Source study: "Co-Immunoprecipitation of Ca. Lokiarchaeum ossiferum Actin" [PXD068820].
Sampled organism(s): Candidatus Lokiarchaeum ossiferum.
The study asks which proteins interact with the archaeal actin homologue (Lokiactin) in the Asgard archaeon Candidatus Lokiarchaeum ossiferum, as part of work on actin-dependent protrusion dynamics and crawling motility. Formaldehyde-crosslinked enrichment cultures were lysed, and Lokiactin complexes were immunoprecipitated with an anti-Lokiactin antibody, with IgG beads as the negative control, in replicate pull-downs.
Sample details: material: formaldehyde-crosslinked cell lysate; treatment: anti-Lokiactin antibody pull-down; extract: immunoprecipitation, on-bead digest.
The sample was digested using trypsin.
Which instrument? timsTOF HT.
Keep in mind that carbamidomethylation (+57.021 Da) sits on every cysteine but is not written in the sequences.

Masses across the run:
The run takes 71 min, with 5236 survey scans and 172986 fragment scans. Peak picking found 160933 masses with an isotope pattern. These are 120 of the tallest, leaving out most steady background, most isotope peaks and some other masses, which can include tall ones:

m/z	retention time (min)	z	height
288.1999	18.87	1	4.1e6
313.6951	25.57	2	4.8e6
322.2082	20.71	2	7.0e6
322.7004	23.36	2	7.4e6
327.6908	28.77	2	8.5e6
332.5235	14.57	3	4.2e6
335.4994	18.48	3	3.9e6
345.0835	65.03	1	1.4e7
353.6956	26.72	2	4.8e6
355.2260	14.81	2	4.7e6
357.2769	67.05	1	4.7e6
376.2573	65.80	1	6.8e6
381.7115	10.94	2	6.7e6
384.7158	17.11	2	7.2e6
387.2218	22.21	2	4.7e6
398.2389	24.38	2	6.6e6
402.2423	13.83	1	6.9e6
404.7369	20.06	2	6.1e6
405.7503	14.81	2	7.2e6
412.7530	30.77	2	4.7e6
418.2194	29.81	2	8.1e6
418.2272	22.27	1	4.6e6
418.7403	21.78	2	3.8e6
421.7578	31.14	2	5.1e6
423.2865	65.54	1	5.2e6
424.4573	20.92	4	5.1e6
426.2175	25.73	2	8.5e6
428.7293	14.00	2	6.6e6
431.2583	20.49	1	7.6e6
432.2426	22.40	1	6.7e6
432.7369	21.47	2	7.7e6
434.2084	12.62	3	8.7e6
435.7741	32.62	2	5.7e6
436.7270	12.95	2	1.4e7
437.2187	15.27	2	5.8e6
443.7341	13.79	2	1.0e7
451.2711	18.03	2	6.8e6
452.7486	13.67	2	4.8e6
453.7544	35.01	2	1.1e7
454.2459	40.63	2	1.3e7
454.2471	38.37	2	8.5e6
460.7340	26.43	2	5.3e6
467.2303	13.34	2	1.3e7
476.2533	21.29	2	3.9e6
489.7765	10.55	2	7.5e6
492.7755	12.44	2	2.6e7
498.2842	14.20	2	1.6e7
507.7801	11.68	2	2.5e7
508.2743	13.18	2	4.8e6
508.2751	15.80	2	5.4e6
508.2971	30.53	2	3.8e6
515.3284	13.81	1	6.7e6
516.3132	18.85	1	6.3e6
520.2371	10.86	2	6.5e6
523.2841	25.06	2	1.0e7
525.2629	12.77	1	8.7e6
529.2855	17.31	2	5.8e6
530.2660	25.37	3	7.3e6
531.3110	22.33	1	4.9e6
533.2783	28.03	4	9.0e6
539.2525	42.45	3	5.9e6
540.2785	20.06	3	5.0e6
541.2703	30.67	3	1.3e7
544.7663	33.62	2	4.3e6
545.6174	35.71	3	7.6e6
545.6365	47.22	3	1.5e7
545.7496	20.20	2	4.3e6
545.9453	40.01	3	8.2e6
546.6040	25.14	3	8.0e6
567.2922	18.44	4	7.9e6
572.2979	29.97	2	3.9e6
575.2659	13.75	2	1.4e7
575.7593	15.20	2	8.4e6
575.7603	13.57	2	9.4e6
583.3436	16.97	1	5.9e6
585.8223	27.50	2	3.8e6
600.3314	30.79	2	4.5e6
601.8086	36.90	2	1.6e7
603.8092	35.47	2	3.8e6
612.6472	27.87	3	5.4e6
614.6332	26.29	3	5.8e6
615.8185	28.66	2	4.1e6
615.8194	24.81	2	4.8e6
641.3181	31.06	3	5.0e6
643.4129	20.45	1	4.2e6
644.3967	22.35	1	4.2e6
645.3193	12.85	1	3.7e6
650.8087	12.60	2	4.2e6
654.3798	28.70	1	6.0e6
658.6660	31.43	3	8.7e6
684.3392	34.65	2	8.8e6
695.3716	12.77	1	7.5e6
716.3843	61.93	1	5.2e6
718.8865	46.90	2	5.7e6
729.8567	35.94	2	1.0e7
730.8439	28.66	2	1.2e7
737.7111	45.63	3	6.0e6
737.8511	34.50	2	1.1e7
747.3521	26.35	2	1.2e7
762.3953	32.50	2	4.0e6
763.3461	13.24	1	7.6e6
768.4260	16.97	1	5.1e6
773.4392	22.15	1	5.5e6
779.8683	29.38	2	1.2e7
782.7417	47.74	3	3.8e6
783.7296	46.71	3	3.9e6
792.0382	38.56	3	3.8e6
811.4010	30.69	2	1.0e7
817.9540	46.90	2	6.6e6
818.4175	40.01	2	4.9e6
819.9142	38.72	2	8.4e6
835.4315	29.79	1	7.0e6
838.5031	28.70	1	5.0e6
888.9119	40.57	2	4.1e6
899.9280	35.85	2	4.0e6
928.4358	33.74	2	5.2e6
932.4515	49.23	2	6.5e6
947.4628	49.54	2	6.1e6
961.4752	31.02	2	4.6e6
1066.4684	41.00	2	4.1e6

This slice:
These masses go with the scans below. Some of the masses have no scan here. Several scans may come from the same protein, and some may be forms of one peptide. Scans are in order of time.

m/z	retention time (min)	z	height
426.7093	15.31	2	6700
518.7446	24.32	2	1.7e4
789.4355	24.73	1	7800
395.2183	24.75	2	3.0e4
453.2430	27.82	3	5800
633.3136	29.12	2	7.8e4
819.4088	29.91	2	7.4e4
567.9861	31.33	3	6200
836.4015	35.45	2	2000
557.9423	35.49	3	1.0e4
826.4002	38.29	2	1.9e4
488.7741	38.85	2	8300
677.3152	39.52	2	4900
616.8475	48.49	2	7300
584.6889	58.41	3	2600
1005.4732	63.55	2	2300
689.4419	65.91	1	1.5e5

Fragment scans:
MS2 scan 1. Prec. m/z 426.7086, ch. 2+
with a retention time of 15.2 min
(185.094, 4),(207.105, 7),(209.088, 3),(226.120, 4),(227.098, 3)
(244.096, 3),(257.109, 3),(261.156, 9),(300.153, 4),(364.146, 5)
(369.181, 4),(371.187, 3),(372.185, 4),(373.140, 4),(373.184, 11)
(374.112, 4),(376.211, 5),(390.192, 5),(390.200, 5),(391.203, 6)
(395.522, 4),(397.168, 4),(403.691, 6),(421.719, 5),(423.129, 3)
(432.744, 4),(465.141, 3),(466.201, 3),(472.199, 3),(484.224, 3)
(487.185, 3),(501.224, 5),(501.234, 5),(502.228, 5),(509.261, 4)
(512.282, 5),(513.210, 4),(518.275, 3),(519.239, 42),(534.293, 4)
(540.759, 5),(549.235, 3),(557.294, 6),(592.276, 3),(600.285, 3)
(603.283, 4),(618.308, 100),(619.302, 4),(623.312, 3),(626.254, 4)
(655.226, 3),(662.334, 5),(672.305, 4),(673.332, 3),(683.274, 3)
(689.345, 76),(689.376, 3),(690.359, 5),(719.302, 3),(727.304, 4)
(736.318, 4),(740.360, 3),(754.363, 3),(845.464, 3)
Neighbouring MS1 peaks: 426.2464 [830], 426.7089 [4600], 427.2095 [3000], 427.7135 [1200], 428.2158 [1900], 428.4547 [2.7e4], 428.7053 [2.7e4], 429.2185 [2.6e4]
Putative peptide: YAVEENK
P(correct): 99%
From: Tetratricopeptide repeat protein (NEF87_002794, A0ABY6HSM3)
Identified fragments: y2 = 261.156 | internal-AVE = 300.153 | y3-H2O = 372.185 | y3 = 390.200 | internal-VEEN = 472.199 | y4-H2O = 501.234 | y4 = 519.239 | y5 = 618.308 | y6 = 689.345

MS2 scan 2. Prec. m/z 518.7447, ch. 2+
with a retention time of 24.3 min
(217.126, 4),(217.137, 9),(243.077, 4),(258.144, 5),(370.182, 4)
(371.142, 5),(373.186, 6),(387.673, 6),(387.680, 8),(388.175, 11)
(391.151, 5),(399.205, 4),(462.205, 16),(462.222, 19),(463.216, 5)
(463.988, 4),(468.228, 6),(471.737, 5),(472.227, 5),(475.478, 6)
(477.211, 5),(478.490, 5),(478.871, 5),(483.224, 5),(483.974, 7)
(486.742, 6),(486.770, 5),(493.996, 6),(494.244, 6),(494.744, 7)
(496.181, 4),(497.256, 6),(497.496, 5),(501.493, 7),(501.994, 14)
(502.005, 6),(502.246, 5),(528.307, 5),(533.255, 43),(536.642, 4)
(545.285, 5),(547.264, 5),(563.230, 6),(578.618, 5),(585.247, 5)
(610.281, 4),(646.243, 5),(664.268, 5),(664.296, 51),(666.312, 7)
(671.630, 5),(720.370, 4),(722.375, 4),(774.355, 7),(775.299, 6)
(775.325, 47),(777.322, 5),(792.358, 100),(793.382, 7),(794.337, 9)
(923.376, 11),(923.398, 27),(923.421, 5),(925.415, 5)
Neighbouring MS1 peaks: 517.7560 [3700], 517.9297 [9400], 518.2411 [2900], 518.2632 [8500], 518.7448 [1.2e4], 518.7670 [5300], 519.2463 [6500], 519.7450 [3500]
Putative peptide: LMQMAGEEK
P(correct): 99%
From: Tetratricopeptide repeat protein (NEF87_002794, A0ABY6HSM3)
Identified fragments: a2 = 217.137 | y2-H2O = 258.144 | b3 = 373.186 | y7-H2O++ = 387.673 | y3-NH3 = 388.175 | internal-MQM = 391.151 | y8++ = 462.205 | y4 = 462.222 | y5 = 533.255 | y6 = 664.296 | y7-H2O = 774.355 | y7-NH3 = 775.325 | y7 = 792.358 | y8 = 923.398

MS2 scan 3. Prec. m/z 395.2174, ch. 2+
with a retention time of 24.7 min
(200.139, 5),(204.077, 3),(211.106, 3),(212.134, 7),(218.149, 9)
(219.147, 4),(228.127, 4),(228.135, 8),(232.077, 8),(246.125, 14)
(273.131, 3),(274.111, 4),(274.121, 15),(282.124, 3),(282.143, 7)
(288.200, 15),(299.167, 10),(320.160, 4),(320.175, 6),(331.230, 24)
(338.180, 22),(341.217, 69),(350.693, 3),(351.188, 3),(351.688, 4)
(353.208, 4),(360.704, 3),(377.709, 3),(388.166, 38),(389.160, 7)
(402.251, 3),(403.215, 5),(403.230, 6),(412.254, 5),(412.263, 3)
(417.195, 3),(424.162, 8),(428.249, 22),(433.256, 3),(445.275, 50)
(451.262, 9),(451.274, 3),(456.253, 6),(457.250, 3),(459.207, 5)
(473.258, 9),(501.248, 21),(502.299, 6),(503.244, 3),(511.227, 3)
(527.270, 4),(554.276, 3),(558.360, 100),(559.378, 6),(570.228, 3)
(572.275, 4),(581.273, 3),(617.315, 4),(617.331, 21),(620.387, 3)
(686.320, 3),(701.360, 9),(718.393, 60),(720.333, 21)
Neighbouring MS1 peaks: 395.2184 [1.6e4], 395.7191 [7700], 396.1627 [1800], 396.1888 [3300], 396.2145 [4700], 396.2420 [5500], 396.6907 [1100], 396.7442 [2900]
Putative peptide: ACLNLAK
P(correct): 95%
From: Tetratricopeptide repeat protein (NEF87_002794, A0ABY6HSM3)
Identified fragments: y2-H2O = 200.139 | a2 = 204.077 | y2 = 218.149 | internal-LN = 228.135 | b2 = 232.077 | internal-CL-CO = 246.125 | internal-CL = 274.121 | y3 = 331.230 | internal-LNL = 341.217 | y6-NH3++ = 351.188 | internal-CLN = 388.166 | internal-LNLA = 412.254 | y4-NH3 = 428.249 | y4 = 445.275 | b4 = 459.207 | internal-CLNL = 501.248 | b5-H2O = 554.276 | y5 = 558.360 | b5 = 572.275 | y6-NH3 = 701.360 | y6 = 718.393

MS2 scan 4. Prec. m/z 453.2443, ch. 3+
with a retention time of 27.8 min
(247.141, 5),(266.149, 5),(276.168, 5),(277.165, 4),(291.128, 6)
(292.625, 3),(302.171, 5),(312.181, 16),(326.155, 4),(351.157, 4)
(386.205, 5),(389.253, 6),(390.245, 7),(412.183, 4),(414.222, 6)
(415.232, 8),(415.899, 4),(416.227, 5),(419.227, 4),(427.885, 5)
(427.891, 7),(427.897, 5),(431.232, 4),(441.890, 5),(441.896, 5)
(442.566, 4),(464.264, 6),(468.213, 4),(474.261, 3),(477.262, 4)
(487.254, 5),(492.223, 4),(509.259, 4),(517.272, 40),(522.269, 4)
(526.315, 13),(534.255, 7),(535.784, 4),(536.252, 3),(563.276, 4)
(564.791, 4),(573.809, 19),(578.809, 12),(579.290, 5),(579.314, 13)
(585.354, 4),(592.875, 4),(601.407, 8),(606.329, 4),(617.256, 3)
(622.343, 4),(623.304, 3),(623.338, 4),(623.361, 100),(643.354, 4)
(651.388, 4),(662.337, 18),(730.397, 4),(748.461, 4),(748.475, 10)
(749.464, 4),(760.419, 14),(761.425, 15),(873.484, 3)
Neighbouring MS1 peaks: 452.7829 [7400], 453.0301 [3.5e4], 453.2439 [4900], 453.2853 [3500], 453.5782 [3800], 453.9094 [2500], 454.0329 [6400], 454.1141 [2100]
Putative peptide: NPICLHPHITR
P(correct): 99%
From: Inosine-5'-monophosphate dehydrogenase (NEF87_001438, A0ABY6HPA0)
Identified fragments: y2 = 276.168 | y5++ = 312.181 | y3 = 389.253 | y10+++ = 415.232 | y8++ = 517.272 | y4 = 526.315 | y9++ = 573.809 | y5-NH3 = 606.329 | y10++ = 622.343 | y5 = 623.361 | y6 = 760.419

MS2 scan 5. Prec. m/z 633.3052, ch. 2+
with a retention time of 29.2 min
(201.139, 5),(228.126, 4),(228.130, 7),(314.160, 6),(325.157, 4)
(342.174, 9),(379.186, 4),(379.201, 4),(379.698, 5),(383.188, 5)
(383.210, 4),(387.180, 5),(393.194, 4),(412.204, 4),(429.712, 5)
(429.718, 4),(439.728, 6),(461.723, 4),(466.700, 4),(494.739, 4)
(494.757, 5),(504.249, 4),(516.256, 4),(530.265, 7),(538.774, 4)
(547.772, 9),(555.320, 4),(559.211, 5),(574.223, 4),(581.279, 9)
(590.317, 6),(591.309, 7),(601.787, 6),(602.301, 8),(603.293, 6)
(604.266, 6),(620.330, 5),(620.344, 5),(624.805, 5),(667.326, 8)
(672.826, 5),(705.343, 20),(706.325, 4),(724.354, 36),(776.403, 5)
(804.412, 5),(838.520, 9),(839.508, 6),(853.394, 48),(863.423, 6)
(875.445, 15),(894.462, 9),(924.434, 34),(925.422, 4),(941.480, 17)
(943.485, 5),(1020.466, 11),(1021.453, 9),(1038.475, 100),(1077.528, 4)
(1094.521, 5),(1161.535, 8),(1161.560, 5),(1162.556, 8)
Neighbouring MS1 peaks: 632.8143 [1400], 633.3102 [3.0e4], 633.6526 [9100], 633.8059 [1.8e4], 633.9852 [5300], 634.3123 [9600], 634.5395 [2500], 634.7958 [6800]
Putative peptide: NINAEGDELYK
P(correct): 99%
From: Tetratricopeptide repeat protein (NEF87_002794, A0ABY6HSM3)
Identified fragments: b2 = 228.130 | y5-H2O++ = 325.157 | b3 = 342.174 | b6-H2O = 581.279 | y5 = 667.326 | y6 = 724.354 | y7 = 853.394 | y8 = 924.434 | y9-H2O = 1020.466 | y9-NH3 = 1021.453 | y9 = 1038.475

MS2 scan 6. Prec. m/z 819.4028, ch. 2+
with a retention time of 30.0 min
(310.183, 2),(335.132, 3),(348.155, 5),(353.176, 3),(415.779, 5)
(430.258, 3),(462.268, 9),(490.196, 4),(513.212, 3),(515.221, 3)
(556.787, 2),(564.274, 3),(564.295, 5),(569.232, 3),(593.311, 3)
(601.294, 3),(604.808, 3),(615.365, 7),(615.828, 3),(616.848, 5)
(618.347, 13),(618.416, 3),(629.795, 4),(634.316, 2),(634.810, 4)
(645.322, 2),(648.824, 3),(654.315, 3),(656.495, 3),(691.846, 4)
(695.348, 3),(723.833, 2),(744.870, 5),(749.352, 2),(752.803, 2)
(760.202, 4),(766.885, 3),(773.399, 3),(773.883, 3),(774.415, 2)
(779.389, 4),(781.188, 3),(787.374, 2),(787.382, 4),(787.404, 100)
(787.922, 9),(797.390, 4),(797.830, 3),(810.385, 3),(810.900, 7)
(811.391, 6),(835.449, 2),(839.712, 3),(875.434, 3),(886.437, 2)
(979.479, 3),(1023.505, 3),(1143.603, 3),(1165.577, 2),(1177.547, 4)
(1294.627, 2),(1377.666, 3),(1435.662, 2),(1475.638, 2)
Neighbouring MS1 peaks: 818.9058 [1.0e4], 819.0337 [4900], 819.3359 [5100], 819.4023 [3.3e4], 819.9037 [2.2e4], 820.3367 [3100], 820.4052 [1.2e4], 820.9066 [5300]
Putative peptide: WAQEVNDKGDALYK isolated at M+1
P(correct): 55%
From: Tetratricopeptide repeat protein (NEF87_002794, A0ABY6HSM3), if the peptide is right
Identified fragments: b4 = 515.221 | precursor-NH3++ = 810.385 | y9 = 1023.505

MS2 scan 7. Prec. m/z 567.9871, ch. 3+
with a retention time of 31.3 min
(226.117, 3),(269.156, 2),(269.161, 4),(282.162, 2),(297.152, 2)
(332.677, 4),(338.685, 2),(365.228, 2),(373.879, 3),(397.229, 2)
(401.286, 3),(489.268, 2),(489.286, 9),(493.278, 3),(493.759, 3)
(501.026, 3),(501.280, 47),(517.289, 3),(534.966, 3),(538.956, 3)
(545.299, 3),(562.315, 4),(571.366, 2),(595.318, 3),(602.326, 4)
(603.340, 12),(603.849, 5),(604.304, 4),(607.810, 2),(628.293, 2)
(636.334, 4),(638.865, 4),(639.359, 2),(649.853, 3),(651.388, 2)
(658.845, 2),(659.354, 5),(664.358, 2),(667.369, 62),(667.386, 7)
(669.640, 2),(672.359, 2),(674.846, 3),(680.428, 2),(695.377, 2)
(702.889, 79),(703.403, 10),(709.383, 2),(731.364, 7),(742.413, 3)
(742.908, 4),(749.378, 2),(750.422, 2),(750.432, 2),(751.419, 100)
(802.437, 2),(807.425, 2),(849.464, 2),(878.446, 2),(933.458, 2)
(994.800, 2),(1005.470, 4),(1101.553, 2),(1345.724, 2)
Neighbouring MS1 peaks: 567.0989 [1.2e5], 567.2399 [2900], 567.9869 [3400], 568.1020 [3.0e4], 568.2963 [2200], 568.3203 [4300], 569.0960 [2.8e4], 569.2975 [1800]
Putative peptide: VTPAGAVEARPHDLIR
P(correct): 99%
From: Inosine-5'-monophosphate dehydrogenase (NEF87_001438, A0ABY6HPA0)
Identified fragments: internal-PAG = 226.117 | y3 = 401.286 | y8++ = 489.286 | y14+++ = 501.280 | y9-NH3++ = 545.299 | precursor-NH3+++ = 562.315 | y10++ = 603.340 | y11++ = 638.865 | y12++ = 667.369 | y13++ = 702.889 | y14-H2O++ = 742.413 | y14-NH3++ = 742.908 | y6 = 750.422 | y14++ = 751.419

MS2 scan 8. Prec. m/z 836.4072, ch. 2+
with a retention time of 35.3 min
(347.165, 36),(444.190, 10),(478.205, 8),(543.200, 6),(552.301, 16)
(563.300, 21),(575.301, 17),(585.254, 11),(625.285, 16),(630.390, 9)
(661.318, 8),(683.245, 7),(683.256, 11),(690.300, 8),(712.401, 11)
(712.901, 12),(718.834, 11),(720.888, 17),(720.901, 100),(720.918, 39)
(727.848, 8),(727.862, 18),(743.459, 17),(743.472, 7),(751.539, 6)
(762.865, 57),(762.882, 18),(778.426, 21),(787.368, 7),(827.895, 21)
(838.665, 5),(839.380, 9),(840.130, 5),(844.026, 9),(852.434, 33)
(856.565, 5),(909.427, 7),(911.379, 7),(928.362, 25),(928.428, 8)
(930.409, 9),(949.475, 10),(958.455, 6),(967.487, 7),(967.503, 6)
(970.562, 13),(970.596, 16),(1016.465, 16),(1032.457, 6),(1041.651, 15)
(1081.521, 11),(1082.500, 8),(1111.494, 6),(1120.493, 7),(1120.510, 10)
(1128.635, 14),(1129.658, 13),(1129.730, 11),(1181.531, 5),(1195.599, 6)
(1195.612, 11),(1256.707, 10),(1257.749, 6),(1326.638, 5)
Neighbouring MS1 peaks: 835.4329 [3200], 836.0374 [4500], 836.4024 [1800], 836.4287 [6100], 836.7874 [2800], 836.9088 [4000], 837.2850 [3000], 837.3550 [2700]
Putative peptide: FAQMINDKGDELYK
P(correct): 99%
From: Tetratricopeptide repeat protein (NEF87_002794, A0ABY6HSM3)
Identified fragments: b3 = 347.165 | b4 = 478.205 | y4 = 552.301 | b11++ = 625.285 | y12-NH3++ = 718.834 | y13++ = 762.865 | precursor-NH3++ = 827.895 | y7 = 852.434 | y8-H2O = 949.475 | y8 = 967.487 | y9 = 1081.521 | b10 = 1120.510

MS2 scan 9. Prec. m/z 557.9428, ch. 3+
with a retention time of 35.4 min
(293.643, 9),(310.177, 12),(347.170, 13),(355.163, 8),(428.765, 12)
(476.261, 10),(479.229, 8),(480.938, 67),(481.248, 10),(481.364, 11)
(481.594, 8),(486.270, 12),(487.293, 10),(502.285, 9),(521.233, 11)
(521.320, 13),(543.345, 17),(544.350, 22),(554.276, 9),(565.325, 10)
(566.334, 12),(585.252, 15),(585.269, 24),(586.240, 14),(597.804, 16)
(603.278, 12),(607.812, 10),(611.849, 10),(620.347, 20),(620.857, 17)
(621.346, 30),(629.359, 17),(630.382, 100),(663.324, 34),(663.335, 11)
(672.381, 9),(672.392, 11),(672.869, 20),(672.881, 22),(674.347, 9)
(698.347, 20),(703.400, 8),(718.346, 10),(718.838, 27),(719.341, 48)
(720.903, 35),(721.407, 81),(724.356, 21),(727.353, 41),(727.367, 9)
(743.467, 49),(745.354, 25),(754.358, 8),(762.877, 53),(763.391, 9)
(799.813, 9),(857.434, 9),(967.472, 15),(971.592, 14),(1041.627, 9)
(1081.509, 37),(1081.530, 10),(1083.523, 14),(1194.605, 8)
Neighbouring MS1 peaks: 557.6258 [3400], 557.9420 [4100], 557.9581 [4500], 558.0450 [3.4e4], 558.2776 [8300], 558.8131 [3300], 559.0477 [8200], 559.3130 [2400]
The same neutral mass as scan 8, at another charge and at about the same time. Recurring here: scan 8's b3, y8, y9 and y13++.
Putative peptide: FAQMINDKGDELYK
P(correct): 99%
From: Tetratricopeptide repeat protein (NEF87_002794, A0ABY6HSM3)
Identified fragments: y2 = 310.177 | b3 = 347.170 | y10++ = 597.804 | y11++ = 663.324 | y12-H2O++ = 718.346 | y12-NH3++ = 718.838 | y6 = 724.356 | y12++ = 727.353 | b13-H2O++ = 754.358 | y13++ = 762.877 | y8 = 967.472 | y9 = 1081.509 | y10 = 1194.605

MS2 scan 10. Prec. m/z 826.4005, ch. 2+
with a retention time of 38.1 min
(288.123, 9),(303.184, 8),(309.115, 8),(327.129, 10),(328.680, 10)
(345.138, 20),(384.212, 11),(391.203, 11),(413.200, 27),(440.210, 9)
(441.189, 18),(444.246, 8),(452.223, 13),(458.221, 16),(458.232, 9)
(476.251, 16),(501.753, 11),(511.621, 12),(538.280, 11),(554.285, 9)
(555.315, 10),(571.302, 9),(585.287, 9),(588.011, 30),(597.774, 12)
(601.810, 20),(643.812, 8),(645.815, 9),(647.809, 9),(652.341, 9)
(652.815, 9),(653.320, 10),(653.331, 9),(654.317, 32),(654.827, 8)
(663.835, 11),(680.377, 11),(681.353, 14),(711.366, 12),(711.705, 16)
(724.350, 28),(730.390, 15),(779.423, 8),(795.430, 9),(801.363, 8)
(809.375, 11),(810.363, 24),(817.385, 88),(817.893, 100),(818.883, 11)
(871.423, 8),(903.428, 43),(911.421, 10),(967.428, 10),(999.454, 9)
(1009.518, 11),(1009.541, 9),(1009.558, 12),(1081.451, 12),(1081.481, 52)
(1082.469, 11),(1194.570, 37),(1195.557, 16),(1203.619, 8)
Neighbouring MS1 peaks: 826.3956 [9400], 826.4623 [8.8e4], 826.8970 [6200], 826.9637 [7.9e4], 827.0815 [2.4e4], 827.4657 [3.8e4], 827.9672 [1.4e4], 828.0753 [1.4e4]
Putative peptide: QSEILNNEADDLYK
P(correct): 99%
From: Tetratricopeptide repeat protein (NEF87_002794, A0ABY6HSM3)
Identified fragments: b3-H2O = 327.129 | b3 = 345.138 | b4-H2O = 440.210 | b4-NH3 = 441.189 | b4 = 458.221 | y4 = 538.280 | b5-NH3 = 554.285 | b5 = 571.302 | y10++ = 597.774 | y11-NH3++ = 645.815 | y5 = 653.320 | y11++ = 654.317 | y6 = 724.350 | precursor-H2O++ = 817.385 | precursor-NH3++ = 817.893 | b8-NH3 = 911.421 | y8 = 967.428 | b9 = 999.454 | y9 = 1081.481 | y10 = 1194.570

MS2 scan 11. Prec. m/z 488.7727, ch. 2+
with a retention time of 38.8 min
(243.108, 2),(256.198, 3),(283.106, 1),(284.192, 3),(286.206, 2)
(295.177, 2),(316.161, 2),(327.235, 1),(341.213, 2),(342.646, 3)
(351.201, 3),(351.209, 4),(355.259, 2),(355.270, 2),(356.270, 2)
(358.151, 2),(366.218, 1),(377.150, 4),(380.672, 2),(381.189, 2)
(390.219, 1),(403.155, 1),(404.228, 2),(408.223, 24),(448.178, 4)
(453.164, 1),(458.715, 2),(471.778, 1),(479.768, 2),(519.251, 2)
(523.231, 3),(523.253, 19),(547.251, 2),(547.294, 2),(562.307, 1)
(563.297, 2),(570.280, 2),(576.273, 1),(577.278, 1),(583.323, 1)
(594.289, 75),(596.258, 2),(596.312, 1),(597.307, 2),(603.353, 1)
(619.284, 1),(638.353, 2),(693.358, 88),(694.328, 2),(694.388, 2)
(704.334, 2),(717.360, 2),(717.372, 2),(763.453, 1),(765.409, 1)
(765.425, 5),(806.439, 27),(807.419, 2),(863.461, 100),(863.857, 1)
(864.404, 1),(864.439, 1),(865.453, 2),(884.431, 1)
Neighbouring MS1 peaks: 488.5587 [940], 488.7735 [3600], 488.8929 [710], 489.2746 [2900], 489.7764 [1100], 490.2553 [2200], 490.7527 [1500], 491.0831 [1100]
Putative peptide: IGLVADGGFK
P(correct): 99%
From: Inosine-5'-monophosphate dehydrogenase (NEF87_001438, A0ABY6HPA0)
Identified fragments: a3 = 256.198 | b3 = 284.192 | y3 = 351.201 | y4 = 408.223 | precursor-H2O++ = 479.768 | y5 = 523.253 | y6-H2O = 576.273 | y6 = 594.289 | y7 = 693.358 | y8 = 806.439 | y9 = 863.461

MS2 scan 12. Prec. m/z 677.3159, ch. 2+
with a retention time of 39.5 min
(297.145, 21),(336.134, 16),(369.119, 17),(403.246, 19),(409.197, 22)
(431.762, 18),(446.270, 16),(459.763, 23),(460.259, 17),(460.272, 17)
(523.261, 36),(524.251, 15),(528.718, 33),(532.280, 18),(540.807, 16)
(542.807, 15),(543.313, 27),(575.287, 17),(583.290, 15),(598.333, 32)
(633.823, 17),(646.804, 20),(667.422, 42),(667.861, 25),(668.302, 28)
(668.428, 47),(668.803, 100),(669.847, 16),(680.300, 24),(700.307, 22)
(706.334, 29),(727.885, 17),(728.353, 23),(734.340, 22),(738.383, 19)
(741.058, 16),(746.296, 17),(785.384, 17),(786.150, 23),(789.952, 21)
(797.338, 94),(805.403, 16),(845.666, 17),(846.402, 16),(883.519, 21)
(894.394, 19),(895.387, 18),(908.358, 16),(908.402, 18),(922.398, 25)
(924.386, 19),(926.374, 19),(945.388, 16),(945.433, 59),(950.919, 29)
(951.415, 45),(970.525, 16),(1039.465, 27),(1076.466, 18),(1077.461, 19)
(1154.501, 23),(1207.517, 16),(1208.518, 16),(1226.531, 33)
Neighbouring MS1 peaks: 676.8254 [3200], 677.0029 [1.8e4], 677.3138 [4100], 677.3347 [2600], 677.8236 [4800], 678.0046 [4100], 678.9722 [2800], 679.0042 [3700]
Putative peptide: KADLEGAMEMMK
P(correct): 99%
From: Inosine-5'-monophosphate dehydrogenase (NEF87_001438, A0ABY6HPA0)
Identified fragments: y3 = 409.197 | precursor-H2O++ = 668.302 | precursor-NH3++ = 668.803 | y7 = 797.338 | y8-H2O = 908.358 | y8 = 926.374 | b9 = 945.433 | y9 = 1039.465 | b10 = 1076.466 | b10 M+1 = 1077.461 | y10 = 1154.501 | b11 = 1207.517 | y11-NH3 = 1208.518

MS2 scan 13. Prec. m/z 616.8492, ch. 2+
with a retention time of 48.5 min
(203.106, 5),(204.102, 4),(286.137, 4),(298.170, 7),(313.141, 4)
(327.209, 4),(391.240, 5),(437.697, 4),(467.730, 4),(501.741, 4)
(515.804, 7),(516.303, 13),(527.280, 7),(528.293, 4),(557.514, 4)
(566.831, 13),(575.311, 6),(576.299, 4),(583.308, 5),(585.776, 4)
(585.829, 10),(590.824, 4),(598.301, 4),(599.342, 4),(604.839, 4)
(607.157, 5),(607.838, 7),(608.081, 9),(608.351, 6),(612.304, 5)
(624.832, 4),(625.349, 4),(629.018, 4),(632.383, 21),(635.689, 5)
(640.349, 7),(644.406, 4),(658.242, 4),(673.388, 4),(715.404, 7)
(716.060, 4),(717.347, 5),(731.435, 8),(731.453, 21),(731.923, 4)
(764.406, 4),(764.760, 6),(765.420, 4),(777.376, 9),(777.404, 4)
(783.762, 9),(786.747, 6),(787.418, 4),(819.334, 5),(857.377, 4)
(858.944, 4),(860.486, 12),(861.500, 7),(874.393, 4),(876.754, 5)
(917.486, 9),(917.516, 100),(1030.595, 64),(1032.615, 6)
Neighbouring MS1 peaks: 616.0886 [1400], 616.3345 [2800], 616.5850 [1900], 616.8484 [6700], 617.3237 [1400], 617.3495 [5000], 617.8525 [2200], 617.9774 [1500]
Putative peptide: TTIGEVQLLMK
P(correct): 99%
From: Inosine-5'-monophosphate dehydrogenase (NEF87_001438, A0ABY6HPA0)
Identified fragments: b2 = 203.106 | y3 = 391.240 | y9++ = 515.804 | b6-H2O = 583.308 | y5 = 632.383 | y6 = 731.453 | y7 = 860.486 | y8 = 917.516 | y9 = 1030.595

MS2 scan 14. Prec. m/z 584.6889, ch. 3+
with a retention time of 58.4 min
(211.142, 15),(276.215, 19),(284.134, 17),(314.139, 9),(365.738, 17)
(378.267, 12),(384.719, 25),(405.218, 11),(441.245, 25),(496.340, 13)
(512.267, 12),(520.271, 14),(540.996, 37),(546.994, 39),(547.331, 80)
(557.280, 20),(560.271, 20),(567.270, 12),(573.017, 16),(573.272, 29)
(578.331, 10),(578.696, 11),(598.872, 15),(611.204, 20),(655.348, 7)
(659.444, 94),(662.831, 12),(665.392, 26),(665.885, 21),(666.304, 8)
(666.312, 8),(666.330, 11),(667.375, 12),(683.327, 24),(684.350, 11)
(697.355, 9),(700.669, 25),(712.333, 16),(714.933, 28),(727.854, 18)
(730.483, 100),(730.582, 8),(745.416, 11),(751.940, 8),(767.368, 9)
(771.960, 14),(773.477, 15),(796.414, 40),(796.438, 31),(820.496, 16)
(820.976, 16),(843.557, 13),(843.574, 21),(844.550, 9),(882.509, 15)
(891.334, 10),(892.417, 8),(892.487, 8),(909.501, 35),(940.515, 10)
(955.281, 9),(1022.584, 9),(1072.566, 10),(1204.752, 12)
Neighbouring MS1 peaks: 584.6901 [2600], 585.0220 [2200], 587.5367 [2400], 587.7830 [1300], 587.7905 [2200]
Putative peptide: IPLVDSNGILAGLITKK
P(correct): 90%
From: Inosine-5'-monophosphate dehydrogenase (NEF87_001438, A0ABY6HPA0)
Identified fragments: b2 = 211.142 | y7++ = 365.738 | internal-PLVDS = 512.267 | y16+++ = 546.994 | precursor-H2O+++ = 578.696 | y12-H2O++ = 598.872 | y6 = 659.444 | y13++ = 665.392 | y14++ = 714.933 | y7 = 730.483 | b8 = 796.414 | y8 = 843.574 | b9-NH3 = 892.487 | b9 = 909.501 | b10 = 1022.584

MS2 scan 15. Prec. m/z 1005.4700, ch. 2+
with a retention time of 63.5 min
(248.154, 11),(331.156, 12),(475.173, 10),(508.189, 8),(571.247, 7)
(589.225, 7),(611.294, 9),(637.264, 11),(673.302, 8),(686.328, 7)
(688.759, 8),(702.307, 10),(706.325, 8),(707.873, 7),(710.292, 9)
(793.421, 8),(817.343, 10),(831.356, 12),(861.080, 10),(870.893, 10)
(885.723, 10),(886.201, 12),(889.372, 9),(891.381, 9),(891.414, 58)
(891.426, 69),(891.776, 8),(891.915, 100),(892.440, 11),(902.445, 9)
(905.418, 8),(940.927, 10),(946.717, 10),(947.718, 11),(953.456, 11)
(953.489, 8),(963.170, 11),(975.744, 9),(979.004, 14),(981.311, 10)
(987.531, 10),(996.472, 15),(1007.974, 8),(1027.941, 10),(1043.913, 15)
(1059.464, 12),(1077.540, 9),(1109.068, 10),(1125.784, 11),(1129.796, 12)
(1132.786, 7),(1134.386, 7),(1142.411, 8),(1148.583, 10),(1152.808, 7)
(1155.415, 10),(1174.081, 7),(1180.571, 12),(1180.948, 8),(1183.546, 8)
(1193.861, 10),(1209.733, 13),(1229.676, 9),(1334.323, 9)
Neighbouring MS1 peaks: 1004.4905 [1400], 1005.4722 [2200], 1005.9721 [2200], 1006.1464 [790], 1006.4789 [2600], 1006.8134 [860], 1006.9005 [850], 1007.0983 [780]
Putative peptide: DIPFNDDIEGTVDSIMTK
P(correct): 60%
From: Inosine-5'-monophosphate dehydrogenase (NEF87_001438, A0ABY6HPA0), if the peptide is right
Identified fragments: b6 = 702.307 | y7 = 793.421 | b7 = 817.343 | y16++ = 891.414 | y16++ M+1 = 891.915 | precursor-H2O++ = 996.472 | b9 = 1059.464

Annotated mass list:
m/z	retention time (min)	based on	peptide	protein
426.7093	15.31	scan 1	YAVEENK	Tetratricopeptide repeat protein (A0ABY6HSM3)
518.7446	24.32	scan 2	LMQMAGEEK	Tetratricopeptide repeat protein (A0ABY6HSM3)
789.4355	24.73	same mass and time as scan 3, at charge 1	ACLNLAK	Tetratricopeptide repeat protein (A0ABY6HSM3)
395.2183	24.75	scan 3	ACLNLAK	Tetratricopeptide repeat protein (A0ABY6HSM3)
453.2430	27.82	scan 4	NPICLHPHITR	Inosine-5'-monophosphate dehydrogenase (A0ABY6HPA0)
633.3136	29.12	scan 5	NINAEGDELYK	Tetratricopeptide repeat protein (A0ABY6HSM3)
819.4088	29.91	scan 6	WAQEVNDKGDALYK isolated at M+1 (uncertain)	Tetratricopeptide repeat protein (A0ABY6HSM3), if the peptide is right
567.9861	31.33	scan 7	VTPAGAVEARPHDLIR	Inosine-5'-monophosphate dehydrogenase (A0ABY6HPA0)
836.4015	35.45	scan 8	FAQMINDKGDELYK	Tetratricopeptide repeat protein (A0ABY6HSM3)
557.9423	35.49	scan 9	FAQMINDKGDELYK	Tetratricopeptide repeat protein (A0ABY6HSM3)
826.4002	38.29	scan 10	QSEILNNEADDLYK	Tetratricopeptide repeat protein (A0ABY6HSM3)
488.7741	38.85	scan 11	IGLVADGGFK	Inosine-5'-monophosphate dehydrogenase (A0ABY6HPA0)
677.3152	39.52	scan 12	KADLEGAMEMMK	Inosine-5'-monophosphate dehydrogenase (A0ABY6HPA0)
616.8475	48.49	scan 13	TTIGEVQLLMK	Inosine-5'-monophosphate dehydrogenase (A0ABY6HPA0)
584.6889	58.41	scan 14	IPLVDSNGILAGLITKK	Inosine-5'-monophosphate dehydrogenase (A0ABY6HPA0)
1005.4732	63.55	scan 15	DIPFNDDIEGTVDSIMTK (uncertain)	Inosine-5'-monophosphate dehydrogenase (A0ABY6HPA0), if the peptide is right
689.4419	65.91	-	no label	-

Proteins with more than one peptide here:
- Scans 1, 2, 3, 5, 8, 9 and 10: 6 peptides of Tetratricopeptide repeat protein (NEF87_002794, A0ABY6HSM3). These scans cover residues 38-46, 62-75, 281-294, 335-341 and 385-402 of its 445 residues. Scan 6 may belong here too.
- Scans 4, 7, 11, 12, 13 and 14: 6 peptides of Inosine-5'-monophosphate dehydrogenase (NEF87_001438, A0ABY6HPA0). These scans cover residues 134-144, 186-196, 211-227, 284-295, 368-377 and 494-509 of its 509 residues. Scan 15 may belong here too.